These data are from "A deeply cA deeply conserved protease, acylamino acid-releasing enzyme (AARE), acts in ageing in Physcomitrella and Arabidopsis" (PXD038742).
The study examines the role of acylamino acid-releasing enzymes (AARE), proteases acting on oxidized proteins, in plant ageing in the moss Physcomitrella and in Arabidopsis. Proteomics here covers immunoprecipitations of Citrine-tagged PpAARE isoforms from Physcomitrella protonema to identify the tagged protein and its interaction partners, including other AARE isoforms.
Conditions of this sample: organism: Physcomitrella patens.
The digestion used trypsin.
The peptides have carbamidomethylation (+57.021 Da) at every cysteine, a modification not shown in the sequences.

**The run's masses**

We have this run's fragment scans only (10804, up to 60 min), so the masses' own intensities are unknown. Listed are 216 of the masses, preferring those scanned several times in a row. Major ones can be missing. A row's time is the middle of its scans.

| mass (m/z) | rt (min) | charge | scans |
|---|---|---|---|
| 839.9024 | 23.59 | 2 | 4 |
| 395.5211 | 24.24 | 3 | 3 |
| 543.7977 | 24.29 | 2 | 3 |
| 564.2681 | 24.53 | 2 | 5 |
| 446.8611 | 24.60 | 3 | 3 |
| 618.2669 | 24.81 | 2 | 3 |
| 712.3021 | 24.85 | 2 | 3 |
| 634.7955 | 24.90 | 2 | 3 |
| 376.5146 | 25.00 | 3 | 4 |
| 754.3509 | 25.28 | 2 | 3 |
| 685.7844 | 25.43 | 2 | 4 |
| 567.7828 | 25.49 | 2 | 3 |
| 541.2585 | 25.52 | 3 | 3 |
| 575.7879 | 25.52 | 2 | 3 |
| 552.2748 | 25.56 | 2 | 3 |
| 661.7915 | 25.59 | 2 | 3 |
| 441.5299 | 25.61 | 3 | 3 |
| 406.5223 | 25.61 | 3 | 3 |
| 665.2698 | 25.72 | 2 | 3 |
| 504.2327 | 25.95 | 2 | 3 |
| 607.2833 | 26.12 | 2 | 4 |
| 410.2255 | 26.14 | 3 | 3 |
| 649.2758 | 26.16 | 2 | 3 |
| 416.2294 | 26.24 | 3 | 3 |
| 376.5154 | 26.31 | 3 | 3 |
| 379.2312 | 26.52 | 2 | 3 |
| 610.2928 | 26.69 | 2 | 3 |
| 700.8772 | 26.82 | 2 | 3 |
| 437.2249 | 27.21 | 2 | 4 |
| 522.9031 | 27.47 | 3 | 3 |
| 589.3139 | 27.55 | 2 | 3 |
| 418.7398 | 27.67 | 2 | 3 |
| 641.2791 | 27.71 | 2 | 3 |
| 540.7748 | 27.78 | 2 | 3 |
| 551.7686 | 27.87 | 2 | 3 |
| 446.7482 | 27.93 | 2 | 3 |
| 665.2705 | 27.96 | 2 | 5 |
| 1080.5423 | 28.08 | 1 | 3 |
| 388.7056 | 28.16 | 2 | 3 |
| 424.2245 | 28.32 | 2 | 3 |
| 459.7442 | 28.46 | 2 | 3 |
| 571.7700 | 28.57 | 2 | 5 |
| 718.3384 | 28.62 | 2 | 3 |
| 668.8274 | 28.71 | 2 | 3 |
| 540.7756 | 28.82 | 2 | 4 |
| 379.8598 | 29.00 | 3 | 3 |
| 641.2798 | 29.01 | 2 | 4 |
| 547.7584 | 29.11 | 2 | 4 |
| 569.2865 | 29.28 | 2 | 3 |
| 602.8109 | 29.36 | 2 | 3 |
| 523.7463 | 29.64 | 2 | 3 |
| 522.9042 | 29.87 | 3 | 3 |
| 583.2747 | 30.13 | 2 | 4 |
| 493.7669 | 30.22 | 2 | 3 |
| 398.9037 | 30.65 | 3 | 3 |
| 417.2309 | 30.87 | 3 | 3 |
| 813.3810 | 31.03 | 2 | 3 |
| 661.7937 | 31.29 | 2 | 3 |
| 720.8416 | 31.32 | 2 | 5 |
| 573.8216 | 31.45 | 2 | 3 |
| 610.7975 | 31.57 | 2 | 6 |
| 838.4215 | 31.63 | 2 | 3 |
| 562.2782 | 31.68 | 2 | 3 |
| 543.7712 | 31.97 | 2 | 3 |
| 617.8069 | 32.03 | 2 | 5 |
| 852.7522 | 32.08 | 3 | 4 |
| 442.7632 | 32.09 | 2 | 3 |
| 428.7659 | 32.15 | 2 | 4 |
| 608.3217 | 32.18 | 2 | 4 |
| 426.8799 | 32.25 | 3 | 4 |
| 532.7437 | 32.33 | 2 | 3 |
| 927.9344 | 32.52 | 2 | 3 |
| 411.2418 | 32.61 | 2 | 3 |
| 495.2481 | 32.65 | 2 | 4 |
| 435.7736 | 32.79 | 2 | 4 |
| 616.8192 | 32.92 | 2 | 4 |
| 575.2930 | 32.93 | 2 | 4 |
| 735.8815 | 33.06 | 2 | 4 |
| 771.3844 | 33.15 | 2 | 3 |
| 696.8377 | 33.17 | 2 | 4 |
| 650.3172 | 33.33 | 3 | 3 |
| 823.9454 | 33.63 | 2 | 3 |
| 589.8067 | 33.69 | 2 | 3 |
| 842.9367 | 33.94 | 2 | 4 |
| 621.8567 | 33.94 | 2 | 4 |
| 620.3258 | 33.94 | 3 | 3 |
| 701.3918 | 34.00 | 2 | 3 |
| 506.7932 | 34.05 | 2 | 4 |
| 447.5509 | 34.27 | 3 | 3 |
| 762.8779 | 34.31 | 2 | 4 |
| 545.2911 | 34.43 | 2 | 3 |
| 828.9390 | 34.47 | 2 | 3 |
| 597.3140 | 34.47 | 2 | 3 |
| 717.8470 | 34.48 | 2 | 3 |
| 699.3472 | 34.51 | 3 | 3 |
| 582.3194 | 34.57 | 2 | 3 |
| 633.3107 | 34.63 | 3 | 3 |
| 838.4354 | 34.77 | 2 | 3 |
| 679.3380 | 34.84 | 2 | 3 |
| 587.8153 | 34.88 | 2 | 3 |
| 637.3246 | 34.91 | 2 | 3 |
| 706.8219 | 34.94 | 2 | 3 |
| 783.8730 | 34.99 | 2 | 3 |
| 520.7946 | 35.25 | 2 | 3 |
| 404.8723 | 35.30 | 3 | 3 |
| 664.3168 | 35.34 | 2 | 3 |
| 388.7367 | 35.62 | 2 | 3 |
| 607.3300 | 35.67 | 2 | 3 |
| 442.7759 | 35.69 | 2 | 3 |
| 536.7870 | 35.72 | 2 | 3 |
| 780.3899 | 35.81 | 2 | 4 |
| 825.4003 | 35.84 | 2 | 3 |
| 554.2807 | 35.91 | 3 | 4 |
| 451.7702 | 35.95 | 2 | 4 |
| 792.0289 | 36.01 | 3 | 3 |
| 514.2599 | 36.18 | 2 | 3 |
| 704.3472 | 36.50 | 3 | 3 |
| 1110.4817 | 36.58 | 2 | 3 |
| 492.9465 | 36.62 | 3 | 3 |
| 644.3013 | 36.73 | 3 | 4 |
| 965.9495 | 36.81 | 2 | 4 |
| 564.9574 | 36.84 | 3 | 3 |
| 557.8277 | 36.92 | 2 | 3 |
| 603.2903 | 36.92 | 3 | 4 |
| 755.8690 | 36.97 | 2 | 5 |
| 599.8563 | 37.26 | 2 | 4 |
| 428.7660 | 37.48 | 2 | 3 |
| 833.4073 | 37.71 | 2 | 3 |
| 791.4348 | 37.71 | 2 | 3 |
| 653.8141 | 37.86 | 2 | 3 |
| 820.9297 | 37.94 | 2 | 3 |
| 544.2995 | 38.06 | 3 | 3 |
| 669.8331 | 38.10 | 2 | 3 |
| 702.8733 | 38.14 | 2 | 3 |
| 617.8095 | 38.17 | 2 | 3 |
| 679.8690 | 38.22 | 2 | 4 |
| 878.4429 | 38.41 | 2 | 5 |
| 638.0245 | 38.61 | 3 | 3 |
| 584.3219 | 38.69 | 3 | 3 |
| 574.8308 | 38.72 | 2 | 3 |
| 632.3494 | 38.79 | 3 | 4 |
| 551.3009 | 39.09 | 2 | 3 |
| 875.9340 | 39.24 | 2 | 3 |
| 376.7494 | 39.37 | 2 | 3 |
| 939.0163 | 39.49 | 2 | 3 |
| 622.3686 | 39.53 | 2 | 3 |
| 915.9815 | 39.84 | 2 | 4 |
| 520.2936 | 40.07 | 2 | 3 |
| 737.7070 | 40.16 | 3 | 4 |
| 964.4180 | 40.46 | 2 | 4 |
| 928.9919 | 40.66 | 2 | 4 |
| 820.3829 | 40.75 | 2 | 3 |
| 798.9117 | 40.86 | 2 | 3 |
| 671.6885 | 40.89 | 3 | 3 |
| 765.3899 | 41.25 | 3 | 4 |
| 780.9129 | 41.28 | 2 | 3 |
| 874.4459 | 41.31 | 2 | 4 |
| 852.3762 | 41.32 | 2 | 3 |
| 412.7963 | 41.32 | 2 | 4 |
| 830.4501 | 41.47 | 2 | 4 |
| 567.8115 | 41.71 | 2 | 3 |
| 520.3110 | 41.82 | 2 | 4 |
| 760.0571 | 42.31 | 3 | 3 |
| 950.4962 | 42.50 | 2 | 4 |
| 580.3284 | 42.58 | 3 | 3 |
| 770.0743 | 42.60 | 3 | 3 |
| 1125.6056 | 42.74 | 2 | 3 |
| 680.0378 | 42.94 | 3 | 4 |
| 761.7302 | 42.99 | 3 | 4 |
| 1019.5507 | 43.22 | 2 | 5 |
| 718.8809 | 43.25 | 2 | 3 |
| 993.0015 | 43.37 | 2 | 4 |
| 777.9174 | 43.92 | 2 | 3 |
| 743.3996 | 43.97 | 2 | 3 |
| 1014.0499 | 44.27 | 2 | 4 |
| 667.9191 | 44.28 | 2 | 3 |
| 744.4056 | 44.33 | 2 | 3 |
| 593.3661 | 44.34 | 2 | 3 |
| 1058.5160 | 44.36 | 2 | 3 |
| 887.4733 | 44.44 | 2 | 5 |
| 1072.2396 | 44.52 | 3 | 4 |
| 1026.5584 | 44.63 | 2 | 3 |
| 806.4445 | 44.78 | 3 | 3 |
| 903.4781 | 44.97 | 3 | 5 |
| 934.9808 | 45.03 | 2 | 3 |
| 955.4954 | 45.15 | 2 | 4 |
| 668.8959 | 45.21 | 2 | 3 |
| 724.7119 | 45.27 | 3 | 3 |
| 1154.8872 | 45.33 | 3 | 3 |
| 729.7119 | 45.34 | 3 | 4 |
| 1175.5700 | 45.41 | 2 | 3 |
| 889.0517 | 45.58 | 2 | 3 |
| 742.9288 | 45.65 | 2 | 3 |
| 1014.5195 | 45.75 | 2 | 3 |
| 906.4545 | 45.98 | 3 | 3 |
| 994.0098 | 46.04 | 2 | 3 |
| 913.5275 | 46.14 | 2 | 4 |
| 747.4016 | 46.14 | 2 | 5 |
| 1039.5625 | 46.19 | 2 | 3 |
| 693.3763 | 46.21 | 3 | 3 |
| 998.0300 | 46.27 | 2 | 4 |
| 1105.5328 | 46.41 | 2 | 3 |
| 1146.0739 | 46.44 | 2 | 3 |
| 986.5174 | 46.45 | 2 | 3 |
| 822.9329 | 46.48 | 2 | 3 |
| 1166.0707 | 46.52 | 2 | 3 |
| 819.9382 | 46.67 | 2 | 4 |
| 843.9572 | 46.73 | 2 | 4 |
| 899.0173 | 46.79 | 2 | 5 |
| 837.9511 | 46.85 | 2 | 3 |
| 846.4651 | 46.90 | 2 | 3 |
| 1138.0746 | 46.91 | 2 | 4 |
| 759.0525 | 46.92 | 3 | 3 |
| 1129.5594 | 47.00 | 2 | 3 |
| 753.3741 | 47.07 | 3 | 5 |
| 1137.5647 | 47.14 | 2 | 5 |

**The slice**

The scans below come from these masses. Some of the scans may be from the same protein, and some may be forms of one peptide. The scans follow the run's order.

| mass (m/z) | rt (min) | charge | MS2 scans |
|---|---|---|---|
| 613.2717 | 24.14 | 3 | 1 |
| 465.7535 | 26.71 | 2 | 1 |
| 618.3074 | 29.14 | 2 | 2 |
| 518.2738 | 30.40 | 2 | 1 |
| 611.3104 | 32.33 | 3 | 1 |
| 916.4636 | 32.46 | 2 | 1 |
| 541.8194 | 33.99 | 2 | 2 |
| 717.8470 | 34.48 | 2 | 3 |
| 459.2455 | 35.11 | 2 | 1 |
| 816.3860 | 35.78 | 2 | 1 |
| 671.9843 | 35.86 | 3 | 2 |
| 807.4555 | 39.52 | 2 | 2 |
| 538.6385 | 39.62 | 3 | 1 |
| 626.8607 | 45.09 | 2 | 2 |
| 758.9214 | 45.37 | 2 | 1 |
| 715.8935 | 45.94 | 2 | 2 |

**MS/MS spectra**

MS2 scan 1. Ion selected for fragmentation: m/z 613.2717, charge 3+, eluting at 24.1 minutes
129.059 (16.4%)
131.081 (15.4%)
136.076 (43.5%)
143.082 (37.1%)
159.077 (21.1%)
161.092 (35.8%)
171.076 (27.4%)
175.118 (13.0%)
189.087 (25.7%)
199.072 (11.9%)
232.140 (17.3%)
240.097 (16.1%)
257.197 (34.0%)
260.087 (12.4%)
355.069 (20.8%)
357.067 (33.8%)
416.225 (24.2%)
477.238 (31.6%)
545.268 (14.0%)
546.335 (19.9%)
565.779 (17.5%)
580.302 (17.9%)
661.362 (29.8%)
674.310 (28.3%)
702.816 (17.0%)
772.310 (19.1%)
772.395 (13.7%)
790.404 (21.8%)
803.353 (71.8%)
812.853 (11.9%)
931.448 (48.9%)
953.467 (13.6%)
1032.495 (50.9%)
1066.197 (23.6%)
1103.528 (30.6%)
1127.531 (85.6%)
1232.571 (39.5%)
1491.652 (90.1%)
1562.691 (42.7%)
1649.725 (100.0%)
Matched peaks: 175.118 = y1; 416.225 = y4; 545.268 = y5; 674.310 = y6; 803.353 = y7; 931.448 = y8; 1032.495 = y9; 1103.528 = y10; 1232.571 = y11; 702.816 = y13(2+); 1491.652 = y14; 1562.691 = y15; 1649.725 = y16; 189.087 = b2; 171.076 = b2-H2O; 161.092 = a2; 131.081 = int(SA-CO); 159.077 = int(SA); 260.087 = int(SGD)
Potential peptides: {"STSASGDEATKEEESGPR": "99%"}
From: Bicarbonate transporter-like transmembrane domain-containing protein (LOC112291869, A0A7I4ATU0, Physcomitrium patens)

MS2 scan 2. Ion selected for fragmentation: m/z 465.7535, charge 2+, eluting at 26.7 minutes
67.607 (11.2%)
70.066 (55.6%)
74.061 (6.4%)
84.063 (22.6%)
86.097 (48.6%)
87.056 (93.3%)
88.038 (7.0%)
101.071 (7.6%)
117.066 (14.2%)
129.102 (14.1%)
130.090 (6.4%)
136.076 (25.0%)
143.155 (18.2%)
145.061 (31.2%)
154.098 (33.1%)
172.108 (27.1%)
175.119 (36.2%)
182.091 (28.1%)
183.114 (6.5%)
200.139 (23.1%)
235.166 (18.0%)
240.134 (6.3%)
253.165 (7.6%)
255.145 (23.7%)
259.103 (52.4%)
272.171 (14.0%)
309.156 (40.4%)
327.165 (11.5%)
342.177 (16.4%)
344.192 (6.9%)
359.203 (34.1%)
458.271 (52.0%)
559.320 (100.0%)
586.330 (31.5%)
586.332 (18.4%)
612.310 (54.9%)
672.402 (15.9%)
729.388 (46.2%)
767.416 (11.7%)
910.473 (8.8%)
Matched peaks: 175.119 = y1; 272.171 = y2; 359.203 = y3; 458.271 = y4; 559.320 = y5; 672.402 = y6; 145.061 = b2; 259.103 = b3; 255.145 = y2-NH3; 342.177 = y3-NH3; 117.066 = a2; 70.066 = immonium P; 74.061 = immonium T; 86.097 = immonium L/I; 87.056 = immonium N
Potential peptides: {"SGNITVSPR": "99%"}
From: Photosystem I reaction center subunit III (LOC112274119, A0A2K1IR80, Physcomitrium patens)

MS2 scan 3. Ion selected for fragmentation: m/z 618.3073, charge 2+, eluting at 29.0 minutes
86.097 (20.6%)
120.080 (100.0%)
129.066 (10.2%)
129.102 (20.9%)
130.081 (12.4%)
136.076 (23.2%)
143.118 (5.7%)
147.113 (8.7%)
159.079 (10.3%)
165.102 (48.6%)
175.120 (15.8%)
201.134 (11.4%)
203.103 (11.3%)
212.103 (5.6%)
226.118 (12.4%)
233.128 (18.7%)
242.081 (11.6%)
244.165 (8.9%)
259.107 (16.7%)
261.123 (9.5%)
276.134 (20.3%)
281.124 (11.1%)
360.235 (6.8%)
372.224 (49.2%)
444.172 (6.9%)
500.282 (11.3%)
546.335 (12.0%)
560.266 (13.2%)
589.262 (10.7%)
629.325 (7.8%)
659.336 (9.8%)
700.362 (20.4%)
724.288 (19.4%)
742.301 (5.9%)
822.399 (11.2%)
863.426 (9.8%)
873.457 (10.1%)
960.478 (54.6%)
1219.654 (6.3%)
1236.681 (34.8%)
Matched peaks: 147.113 = y1; 372.224 = y3; 500.282 = y5; 629.325 = y6; 700.362 = y7; 863.426 = y8; 960.478 = y9; 276.134 = b2; 129.102 = y1-H2O; 259.107 = b2-NH3; 129.066 = int(GA); 226.118 = int(QP); 233.128 = int(PY-CO); 261.123 = int(PY); 589.262 = int(PYAEGA); 120.080 = immonium F; 136.076 = immonium Y
Potential peptides: {"FQPYAEGAPQK": "99%"}
From: Uncharacterized protein (LOC112283598, A9U091, Physcomitrium patens)

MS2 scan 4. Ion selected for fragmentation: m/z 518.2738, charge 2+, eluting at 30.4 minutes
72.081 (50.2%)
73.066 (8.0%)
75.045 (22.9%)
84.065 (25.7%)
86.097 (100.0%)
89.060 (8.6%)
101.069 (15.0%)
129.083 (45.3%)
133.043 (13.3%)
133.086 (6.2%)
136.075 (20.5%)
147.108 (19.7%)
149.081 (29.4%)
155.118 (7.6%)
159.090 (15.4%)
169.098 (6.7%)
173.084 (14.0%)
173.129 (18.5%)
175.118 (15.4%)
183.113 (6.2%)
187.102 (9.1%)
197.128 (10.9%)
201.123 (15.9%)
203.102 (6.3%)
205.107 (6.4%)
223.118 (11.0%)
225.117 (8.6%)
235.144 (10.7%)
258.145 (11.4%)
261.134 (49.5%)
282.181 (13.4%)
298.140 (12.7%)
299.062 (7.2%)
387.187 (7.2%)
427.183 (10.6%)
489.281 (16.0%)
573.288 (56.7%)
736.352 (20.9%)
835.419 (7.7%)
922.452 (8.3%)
Matched peaks: 573.288 = y5; 736.352 = y6; 835.419 = y7; 922.452 = y8; 201.123 = b2; 258.145 = y2-H2O; 387.187 = y3-H2O; 183.113 = b2-H2O; 282.181 = b3-H2O; 173.129 = a2; 169.098 = int(PA); 298.140 = int(PAE); 427.183 = int(PAEE); 72.081 = immonium V; 86.097 = immonium L/I; 136.075 = immonium Y
Potential peptides: {"ISVYPAEEK": "99%"}
From: Large ribosomal subunit protein bL27c (LOC112295195, A9RNJ1, Physcomitrium patens)

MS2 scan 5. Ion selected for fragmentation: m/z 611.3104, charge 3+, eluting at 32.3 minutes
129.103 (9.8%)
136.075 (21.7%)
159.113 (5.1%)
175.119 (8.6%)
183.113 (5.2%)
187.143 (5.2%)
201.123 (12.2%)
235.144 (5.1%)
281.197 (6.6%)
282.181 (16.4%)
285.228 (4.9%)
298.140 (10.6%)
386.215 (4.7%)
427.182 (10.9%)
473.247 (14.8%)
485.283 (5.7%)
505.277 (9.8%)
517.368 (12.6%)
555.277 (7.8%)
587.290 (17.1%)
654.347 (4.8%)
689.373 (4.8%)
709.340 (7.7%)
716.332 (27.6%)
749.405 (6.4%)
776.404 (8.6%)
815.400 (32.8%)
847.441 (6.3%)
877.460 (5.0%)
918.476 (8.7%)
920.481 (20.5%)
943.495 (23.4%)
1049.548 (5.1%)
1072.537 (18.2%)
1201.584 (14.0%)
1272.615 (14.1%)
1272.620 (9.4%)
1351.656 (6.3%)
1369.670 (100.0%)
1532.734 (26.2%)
Relative to scan 4, the neutral mass is about 796.38 Da heavier. The peaks in common include that scan's b2. Shifted by that mass: scan 4's y5 to 1369.670 (y12 here), y6 to 1532.734 (y13 here).
Matched peaks: 175.119 = y1; 473.247 = y4; 587.290 = y5; 716.332 = y6; 815.400 = y7; 943.495 = y8; 1072.537 = y9; 1201.584 = y10; 1272.620 = y11; 1369.670 = y12; 1532.734 = y13; 201.123 = b2; 1351.656 = y12-H2O; 183.113 = b2-H2O; 282.181 = b3-H2O; 298.140 = int(PAE); 427.182 = int(PAEE); 555.277 = int(PAEEK); 654.347 = int(PAEEKV); 136.075 = immonium Y
Potential peptides: {"ISVYPAEEKVENPNSR": "99%"}
From: Large ribosomal subunit protein bL27c (LOC112295195, A9RNJ1, Physcomitrium patens)

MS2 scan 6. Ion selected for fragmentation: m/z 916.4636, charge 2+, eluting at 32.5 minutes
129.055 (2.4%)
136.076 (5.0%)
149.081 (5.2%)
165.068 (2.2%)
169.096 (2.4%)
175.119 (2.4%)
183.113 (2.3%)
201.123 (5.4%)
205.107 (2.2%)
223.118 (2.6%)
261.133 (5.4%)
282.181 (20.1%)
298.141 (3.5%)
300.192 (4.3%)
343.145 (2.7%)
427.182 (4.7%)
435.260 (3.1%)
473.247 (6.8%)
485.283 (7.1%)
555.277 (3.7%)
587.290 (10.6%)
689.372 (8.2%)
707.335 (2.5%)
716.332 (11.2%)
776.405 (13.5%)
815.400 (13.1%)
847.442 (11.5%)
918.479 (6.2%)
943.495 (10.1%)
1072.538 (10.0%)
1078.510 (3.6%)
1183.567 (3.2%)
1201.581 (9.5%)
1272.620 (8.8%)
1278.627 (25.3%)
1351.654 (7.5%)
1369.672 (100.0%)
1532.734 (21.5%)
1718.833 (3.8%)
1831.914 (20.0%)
Same neutral mass as scan 5, in a different charge state and at about the same time. The peaks in common include that scan's y6, y7, y8, y9, y10, y11, y12 and y13.
Matched peaks: 175.119 = y1; 473.247 = y4; 587.290 = y5; 716.332 = y6; 815.400 = y7; 943.495 = y8; 1072.538 = y9; 1201.581 = y10; 1272.620 = y11; 1369.672 = y12; 1532.734 = y13; 1718.833 = y15; 201.123 = b2; 300.192 = b3; 1183.567 = y10-H2O; 1351.654 = y12-H2O; 183.113 = b2-H2O; 282.181 = b3-H2O; 1831.914 = precursor; 169.096 = int(PA); 298.141 = int(PAE); 427.182 = int(PAEE); 555.277 = int(PAEEK); 136.076 = immonium Y
Potential peptides: {"ISVYPAEEKVENPNSR": "99%"}
From: Large ribosomal subunit protein bL27c (LOC112295195, A9RNJ1, Physcomitrium patens)

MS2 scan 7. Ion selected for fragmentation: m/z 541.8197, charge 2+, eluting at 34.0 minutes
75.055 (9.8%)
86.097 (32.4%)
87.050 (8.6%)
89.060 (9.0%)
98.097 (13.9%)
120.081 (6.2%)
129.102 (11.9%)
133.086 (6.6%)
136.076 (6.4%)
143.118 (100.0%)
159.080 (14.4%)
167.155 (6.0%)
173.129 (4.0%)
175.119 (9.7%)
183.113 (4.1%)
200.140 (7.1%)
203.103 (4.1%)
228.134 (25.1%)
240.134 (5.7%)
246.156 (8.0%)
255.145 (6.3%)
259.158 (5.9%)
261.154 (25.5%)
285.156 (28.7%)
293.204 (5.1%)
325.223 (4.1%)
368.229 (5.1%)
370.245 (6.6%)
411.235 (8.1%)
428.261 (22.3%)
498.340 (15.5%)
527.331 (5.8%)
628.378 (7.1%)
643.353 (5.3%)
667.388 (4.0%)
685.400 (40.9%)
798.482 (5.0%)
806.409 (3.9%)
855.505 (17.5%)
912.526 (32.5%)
Matched peaks: 175.119 = y1; 628.378 = y5; 685.400 = y6; 798.482 = y7; 285.156 = b3; 255.145 = y2-NH3; 368.229 = y3-NH3; 667.388 = y6-H2O; 86.097 = immonium L/I
Potential peptides: {"VNALGDKLPR": "85%"}
From: Uncharacterized protein (PHYPA_024834, A0A2K1IUD5, Physcomitrium patens)

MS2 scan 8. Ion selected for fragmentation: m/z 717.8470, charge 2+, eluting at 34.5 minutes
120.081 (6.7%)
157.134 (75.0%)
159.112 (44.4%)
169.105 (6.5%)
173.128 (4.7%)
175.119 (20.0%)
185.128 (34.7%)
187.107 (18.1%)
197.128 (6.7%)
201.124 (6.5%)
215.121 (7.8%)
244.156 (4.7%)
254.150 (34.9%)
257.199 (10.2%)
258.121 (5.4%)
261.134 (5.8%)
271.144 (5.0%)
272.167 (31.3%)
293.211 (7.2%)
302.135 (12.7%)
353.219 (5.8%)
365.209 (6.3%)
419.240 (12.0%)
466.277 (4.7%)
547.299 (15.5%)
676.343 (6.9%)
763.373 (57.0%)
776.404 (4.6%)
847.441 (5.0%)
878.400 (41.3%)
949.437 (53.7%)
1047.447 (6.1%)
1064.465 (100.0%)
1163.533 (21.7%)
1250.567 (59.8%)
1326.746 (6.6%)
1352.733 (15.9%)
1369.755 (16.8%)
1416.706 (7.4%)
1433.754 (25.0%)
Matched peaks: 175.119 = y1; 419.240 = y3; 547.299 = y4; 676.343 = y5; 763.373 = y6; 878.400 = y7; 949.437 = y8; 1064.465 = y9; 1250.567 = y11; 185.128 = b2; 1047.447 = y9-NH3; 254.150 = b3-H2O; 353.219 = b4-H2O; 157.134 = a2; 159.112 = int(SV-CO); 173.128 = int(IS-CO); 187.107 = int(SV); 201.124 = int(IS); 302.135 = int(SVD); 120.081 = immonium F
Potential peptides: {"AISVDADSEQFPR": "99%"}
From: Formamidopyrimidine-DNA glycosylase catalytic domain-containing protein (LOC112285495, A0A2K1K8K5, Physcomitrium patens)

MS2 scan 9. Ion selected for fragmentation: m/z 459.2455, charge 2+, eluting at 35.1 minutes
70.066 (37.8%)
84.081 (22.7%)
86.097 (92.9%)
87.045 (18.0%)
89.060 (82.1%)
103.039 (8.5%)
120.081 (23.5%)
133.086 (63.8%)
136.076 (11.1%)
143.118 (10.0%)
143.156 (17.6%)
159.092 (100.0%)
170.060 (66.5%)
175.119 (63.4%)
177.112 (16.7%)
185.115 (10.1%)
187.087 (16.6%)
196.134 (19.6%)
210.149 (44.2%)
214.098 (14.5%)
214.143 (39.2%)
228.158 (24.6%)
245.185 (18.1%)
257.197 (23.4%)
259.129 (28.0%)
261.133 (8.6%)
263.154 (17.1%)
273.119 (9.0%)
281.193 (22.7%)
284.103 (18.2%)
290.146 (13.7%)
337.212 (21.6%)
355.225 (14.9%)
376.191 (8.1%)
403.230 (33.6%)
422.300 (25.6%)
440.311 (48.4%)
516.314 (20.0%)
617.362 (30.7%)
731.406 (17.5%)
Matched peaks: 175.119 = y1; 290.146 = y2; 403.230 = y3; 516.314 = y4; 617.362 = y5; 731.406 = y6; 273.119 = y2-NH3; 284.103 = b2-NH3; 86.097 = immonium L/I; 159.092 = immonium W
Potential peptides: {"WNTLLDR": "99%"}
From: Uncharacterized protein (LOC112283890, A0A2K1KEL5, Physcomitrium patens)

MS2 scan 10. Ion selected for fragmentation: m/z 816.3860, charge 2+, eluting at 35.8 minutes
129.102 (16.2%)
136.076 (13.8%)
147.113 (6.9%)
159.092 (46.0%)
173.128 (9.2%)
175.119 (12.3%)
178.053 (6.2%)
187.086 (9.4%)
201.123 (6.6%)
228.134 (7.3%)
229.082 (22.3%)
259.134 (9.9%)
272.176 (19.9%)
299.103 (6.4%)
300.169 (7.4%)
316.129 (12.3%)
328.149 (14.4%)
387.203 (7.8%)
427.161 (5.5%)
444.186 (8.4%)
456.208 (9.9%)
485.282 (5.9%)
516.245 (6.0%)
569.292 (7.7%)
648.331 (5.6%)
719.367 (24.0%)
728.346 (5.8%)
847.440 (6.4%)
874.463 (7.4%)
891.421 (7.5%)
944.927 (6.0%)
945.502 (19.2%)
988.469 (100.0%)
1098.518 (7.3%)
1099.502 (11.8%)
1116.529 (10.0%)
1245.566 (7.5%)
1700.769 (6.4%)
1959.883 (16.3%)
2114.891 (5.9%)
Matched peaks: 175.119 = y1; 648.331 = y6; 719.367 = y7; 891.421 = y9; 988.469 = y10; 1116.529 = y11; 1245.566 = y12; 201.123 = b2; 387.203 = b3; 516.245 = b4; 1098.518 = y11-H2O; 1099.502 = y11-NH3; 173.128 = a2; 272.176 = int(LW-CO); 300.169 = int(LW); 316.129 = int(WE); 444.186 = int(WEQ); 159.092 = immonium W
Potential peptides: {"SLWEQPGDAGSISER": "99%"}
From: GIY-YIG domain-containing protein (LOC112290465, A0A2K1JMW9, Physcomitrium patens)

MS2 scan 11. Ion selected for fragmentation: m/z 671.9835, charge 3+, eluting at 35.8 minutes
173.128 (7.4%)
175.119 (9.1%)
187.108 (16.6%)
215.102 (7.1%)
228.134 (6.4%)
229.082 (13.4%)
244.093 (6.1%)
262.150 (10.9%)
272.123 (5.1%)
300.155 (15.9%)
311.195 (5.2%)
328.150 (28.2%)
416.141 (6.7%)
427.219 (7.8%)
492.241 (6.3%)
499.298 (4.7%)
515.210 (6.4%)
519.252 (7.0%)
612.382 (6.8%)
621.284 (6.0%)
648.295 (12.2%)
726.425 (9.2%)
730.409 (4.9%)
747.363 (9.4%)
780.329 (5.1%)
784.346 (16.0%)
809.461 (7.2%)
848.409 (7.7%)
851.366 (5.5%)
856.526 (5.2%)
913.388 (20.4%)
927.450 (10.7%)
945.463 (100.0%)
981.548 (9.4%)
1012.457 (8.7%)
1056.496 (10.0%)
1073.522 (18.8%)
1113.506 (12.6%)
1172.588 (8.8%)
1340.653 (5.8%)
Matched peaks: 175.119 = y1; 262.150 = y2; 519.252 = y4; 648.295 = y5; 747.363 = y6; 848.409 = y7; 945.463 = y8; 1073.522 = y9; 1172.588 = y10; 229.082 = b2; 328.150 = b3; 427.219 = b4; 927.450 = y8-H2O; 1056.496 = y9-NH3; 300.155 = a3; 187.108 = int(DV-CO); 215.102 = int(DV); 228.134 = int(VQ); 244.093 = int(DGA); 272.123 = int(VDG)
Potential peptides: {"[+42.0106]-ADVVDGAGDVQPTVEQESR": "99%"}
From: Uncharacterized protein (LOC112283890, A0A2K1KEL5, Physcomitrium patens)
Probable co-eluting peptide: ARGITINTATVEYETESR/3 at m/z 671.01, with 492.241 = y4; 499.298 = b5; 612.382 = b6; 621.284 = y5; 726.425 = b7; 784.346 = y6; 913.388 = y7; 1012.457 = y8; 1113.506 = y9

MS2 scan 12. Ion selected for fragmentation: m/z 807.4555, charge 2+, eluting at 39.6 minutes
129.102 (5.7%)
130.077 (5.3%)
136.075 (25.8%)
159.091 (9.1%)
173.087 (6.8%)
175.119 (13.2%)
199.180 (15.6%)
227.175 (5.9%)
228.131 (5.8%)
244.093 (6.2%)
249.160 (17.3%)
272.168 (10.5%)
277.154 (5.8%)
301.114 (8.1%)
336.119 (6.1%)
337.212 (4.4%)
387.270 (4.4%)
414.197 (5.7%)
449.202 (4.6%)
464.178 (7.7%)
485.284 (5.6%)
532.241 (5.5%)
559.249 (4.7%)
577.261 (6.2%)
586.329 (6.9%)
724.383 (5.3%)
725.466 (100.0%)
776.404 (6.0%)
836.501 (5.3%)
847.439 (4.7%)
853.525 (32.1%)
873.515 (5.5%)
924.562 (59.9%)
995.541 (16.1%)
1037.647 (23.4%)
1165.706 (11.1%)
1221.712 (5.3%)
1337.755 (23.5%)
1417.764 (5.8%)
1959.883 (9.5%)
Matched peaks: 175.119 = y1; 387.270 = y3; 725.466 = y7; 853.525 = y8; 924.562 = y9; 1037.647 = y10; 1165.706 = y11; 1337.755 = y13; 277.154 = b2; 449.202 = b4; 577.261 = b5; 836.501 = y8-NH3; 559.249 = b5-H2O; 249.160 = a2; 199.180 = int(II-CO); 227.175 = int(II); 244.093 = int(DQ); 301.114 = int(GDQ); 336.119 = int(YGD); 414.197 = int(GDQL); 464.178 = int(YGDQ); 136.075 = immonium Y
Potential peptides: {"IYGDQLAQPGAIIVR": "99%"}
From: Large ribosomal subunit protein bL27c (LOC112295195, A9RNJ1, Physcomitrium patens)

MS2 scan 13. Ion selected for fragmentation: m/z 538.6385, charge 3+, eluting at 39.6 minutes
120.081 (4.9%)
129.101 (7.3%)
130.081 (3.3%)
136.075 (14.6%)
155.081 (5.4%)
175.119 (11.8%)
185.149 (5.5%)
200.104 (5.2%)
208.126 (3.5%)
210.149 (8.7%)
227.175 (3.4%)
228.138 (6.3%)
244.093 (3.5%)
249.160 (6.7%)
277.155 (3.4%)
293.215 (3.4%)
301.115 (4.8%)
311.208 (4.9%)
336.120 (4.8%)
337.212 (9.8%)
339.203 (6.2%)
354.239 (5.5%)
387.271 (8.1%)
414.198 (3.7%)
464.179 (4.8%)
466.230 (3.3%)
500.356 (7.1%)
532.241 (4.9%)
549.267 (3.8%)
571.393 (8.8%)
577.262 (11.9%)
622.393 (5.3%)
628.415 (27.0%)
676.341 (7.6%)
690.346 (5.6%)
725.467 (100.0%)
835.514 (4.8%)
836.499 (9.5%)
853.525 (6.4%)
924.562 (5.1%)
Same neutral mass as scan 12, at another charge and at about the same time. Shared peaks include scan 12's b2, b5, y1, y3, y7, y8 and y9.
Matched peaks: 175.119 = y1; 387.271 = y3; 500.356 = y4; 571.393 = y5; 628.415 = y6; 725.467 = y7; 853.525 = y8; 924.562 = y9; 277.155 = b2; 577.262 = b5; 690.346 = b6; 836.499 = y8-NH3; 249.160 = a2; 549.267 = a5; 155.081 = int(PG); 200.104 = int(AQ); 227.175 = int(II); 244.093 = int(DQ); 301.115 = int(GDQ); 336.120 = int(YGD); 339.203 = int(PGAI); 414.198 = int(GDQL); 464.179 = int(YGDQ); 136.075 = immonium Y
Potential peptides: {"IYGDQLAQPGAIIVR": "99%"}
From: Large ribosomal subunit protein bL27c (LOC112295195, A9RNJ1, Physcomitrium patens)

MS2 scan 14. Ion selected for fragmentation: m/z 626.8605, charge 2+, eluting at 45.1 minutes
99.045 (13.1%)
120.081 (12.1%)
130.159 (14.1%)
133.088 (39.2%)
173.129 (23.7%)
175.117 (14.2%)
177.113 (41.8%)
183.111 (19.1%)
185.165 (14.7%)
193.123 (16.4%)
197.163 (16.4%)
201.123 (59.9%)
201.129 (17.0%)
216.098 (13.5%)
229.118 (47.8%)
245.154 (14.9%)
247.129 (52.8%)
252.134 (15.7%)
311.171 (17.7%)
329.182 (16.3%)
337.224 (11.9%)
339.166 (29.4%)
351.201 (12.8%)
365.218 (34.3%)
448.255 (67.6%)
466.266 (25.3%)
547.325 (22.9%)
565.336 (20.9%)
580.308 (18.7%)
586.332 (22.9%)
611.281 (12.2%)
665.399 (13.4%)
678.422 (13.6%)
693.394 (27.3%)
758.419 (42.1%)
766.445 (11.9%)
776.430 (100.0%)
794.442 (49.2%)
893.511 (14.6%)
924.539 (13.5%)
Matched peaks: 247.129 = y2; 924.539 = y9; 216.098 = b2; 329.182 = b3; 580.308 = b6; 693.394 = b7; 794.442 = b8; 893.511 = b9; 229.118 = y2-H2O; 311.171 = b3-H2O; 776.430 = b8-H2O; 665.399 = a7; 766.445 = a8; 252.134 = int(PPG); 365.218 = int(LPPG); 466.266 = int(PPGLT); 565.336 = int(PPGLTV)
Potential peptides: {"QSLPPGLTVLDL": "99%"}
From: 60S ribosomal protein L38 (LOC112287219, A9SDA4, Physcomitrium patens)

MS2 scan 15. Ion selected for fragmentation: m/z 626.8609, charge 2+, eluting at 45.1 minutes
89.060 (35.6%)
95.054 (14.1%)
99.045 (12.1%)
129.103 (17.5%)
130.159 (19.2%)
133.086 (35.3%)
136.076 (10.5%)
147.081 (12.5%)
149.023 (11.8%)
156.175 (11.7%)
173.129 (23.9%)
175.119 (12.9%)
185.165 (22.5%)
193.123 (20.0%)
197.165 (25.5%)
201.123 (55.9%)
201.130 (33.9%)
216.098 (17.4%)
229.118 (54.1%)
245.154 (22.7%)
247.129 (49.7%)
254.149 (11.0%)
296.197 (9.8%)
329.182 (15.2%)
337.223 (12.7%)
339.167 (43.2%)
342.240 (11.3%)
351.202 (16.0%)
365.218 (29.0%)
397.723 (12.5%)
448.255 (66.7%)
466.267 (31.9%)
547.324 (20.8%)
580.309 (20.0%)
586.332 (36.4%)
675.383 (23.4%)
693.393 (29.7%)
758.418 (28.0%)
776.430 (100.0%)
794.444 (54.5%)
The same precursor as scan 14 and at about the same time. The peaks in common include that scan's b2, b3, b6, b7, b8 and y2.
Matched peaks: 247.129 = y2; 216.098 = b2; 329.182 = b3; 580.309 = b6; 693.393 = b7; 794.444 = b8; 229.118 = y2-H2O; 675.383 = b7-H2O; 776.430 = b8-H2O; 365.218 = int(LPPG); 466.267 = int(PPGLT)
Potential peptides: {"QSLPPGLTVLDL": "99%"}
From: 60S ribosomal protein L38 (LOC112287219, A9SDA4, Physcomitrium patens)

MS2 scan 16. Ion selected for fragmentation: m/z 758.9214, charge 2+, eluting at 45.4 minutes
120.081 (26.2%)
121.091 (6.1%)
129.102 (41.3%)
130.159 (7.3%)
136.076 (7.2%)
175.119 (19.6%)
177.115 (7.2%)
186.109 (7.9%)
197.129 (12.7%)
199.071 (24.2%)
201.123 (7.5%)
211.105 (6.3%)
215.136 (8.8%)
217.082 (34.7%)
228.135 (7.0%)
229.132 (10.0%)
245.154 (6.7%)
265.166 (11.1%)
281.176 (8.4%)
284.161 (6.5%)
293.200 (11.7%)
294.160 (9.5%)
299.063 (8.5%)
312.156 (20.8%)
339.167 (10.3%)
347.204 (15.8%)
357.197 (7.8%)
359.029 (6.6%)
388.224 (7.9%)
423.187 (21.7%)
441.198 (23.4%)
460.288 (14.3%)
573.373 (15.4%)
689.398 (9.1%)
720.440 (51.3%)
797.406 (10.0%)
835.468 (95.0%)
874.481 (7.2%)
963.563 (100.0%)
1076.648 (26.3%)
Matched peaks: 175.119 = y1; 347.204 = y3; 460.288 = y4; 573.373 = y5; 720.440 = y6; 835.468 = y7; 963.563 = y8; 1076.648 = y9; 312.156 = b3; 441.198 = b4; 797.406 = b7; 229.132 = y2-NH3; 423.187 = b4-H2O; 197.129 = a2; 284.161 = a3; 199.071 = int(SE-H2O); 201.123 = int(IS); 217.082 = int(SE); 120.081 = immonium F
Potential peptides: {"[-17.0265]-QISEIKDFLLTAR": "99%"}
From: 60S ribosomal protein L38 (LOC112287219, A9SDA4, Physcomitrium patens)

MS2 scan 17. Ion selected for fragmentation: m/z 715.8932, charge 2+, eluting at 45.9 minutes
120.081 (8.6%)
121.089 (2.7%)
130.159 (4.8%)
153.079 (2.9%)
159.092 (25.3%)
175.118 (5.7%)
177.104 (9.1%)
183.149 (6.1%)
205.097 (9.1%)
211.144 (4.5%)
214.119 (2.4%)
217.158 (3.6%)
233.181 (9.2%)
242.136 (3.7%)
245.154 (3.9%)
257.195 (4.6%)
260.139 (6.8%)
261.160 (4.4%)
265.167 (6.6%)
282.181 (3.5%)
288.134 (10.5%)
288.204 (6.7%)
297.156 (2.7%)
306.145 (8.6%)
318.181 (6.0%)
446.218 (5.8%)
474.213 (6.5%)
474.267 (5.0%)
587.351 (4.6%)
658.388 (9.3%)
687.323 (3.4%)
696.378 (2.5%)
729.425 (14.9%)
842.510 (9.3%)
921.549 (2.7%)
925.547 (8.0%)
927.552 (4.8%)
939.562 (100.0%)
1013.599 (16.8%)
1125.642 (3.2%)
Matched peaks: 175.118 = y1; 288.204 = y2; 474.267 = y4; 587.351 = y5; 658.388 = y6; 729.425 = y7; 842.510 = y8; 939.562 = y9; 1125.642 = y10; 205.097 = b2; 306.145 = b3; 921.549 = y9-H2O; 288.134 = b3-H2O; 474.213 = b4-H2O; 177.104 = a2; 183.149 = int(PL-CO); 211.144 = int(PL); 282.181 = int(PLA); 120.081 = immonium F; 159.092 = immonium W
Potential peptides: {"GFTWPLAAIGELR": "99%"}
From: Photosystem I reaction center subunit III (LOC112274119, A0A2K1IR80, Physcomitrium patens)

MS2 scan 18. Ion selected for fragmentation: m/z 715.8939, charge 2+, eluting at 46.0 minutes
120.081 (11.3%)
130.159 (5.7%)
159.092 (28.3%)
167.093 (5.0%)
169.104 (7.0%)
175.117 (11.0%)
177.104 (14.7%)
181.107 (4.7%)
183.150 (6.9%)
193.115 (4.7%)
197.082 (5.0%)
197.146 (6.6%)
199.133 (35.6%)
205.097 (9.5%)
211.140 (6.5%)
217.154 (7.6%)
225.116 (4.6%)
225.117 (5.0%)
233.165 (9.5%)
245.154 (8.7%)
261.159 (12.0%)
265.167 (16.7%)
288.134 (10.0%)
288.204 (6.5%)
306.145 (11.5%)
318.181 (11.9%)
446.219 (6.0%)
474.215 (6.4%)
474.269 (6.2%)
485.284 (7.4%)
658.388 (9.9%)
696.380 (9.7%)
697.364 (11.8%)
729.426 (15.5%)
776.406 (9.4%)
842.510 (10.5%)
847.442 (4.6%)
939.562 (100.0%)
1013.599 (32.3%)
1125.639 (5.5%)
Same precursor as scan 17 and at about the same time. Recurring here: that scan's y1, y2, y4, y6, y7, y8, y9 and y10.
Matched peaks: 175.117 = y1; 288.204 = y2; 474.269 = y4; 658.388 = y6; 729.426 = y7; 842.510 = y8; 939.562 = y9; 1125.639 = y10; 205.097 = b2; 306.145 = b3; 288.134 = b3-H2O; 474.215 = b4-H2O; 177.104 = a2; 120.081 = immonium F; 159.092 = immonium W
Potential peptides: {"GFTWPLAAIGELR": "99%"}
From: Photosystem I reaction center subunit III (LOC112274119, A0A2K1IR80, Physcomitrium patens)

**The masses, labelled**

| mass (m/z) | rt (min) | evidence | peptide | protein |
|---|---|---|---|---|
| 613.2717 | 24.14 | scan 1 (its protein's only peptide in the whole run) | STSASGDEATKEEESGPR | Bicarbonate transporter-like transmembrane domain-containing protein (A0A7I4ATU0) (rests on one peptide) |
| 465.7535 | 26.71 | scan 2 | SGNITVSPR | Photosystem I reaction center subunit III (A0A2K1IR80) |
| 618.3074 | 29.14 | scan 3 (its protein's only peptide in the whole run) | FQPYAEGAPQK | Uncharacterized protein (A9U091) (rests on one peptide) |
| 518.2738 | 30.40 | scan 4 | ISVYPAEEK | Large ribosomal subunit protein bL27c (A9RNJ1) |
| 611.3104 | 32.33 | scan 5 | ISVYPAEEKVENPNSR | Large ribosomal subunit protein bL27c (A9RNJ1) |
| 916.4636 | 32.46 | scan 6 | ISVYPAEEKVENPNSR | Large ribosomal subunit protein bL27c (A9RNJ1) |
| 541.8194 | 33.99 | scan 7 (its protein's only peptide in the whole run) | VNALGDKLPR | Uncharacterized protein (A0A2K1IUD5) (rests on one peptide) |
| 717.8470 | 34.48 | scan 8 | AISVDADSEQFPR | Formamidopyrimidine-DNA glycosylase catalytic domain-containing protein (A0A2K1K8K5) |
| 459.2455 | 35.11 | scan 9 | WNTLLDR | Uncharacterized protein (A0A2K1KEL5) |
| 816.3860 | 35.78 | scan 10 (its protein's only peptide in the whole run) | SLWEQPGDAGSISER | GIY-YIG domain-containing protein (A0A2K1JMW9) (rests on one peptide) |
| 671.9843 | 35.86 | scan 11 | [+42.0106]-ADVVDGAGDVQPTVEQESR | Uncharacterized protein (A0A2K1KEL5) |
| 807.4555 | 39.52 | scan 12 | IYGDQLAQPGAIIVR | Large ribosomal subunit protein bL27c (A9RNJ1) |
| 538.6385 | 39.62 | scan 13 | IYGDQLAQPGAIIVR | Large ribosomal subunit protein bL27c (A9RNJ1) |
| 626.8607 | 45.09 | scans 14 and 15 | QSLPPGLTVLDL | 60S ribosomal protein L38 (A9SDA4) |
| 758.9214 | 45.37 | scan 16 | [-17.0265]-QISEIKDFLLTAR | 60S ribosomal protein L38 (A9SDA4) |
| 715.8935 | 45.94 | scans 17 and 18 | GFTWPLAAIGELR | Photosystem I reaction center subunit III (A0A2K1IR80) |

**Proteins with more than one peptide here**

- Scans 2, 17 and 18: 2 peptides of Photosystem I reaction center subunit III (LOC112274119, A0A2K1IR80, Physcomitrium patens). These scans cover residues 218-230 and 238-246 of its 246 residues.
- Scans 4, 5, 6, 12 and 13: 3 peptides of Large ribosomal subunit protein bL27c (LOC112295195, A9RNJ1, Physcomitrium patens). These scans cover residues 70-84 and 124-139 of its 188 residues.
- Scans 9 and 11: 2 peptides of Uncharacterized protein (LOC112283890, A0A2K1KEL5, Physcomitrium patens). These scans cover residues 2-20 and 91-97 of its 210 residues.
- Scans 14, 15 and 16: 2 peptides of 60S ribosomal protein L38 (LOC112287219, A9SDA4, Physcomitrium patens). These scans cover residues 4-16 and 58-69 of its 69 residues.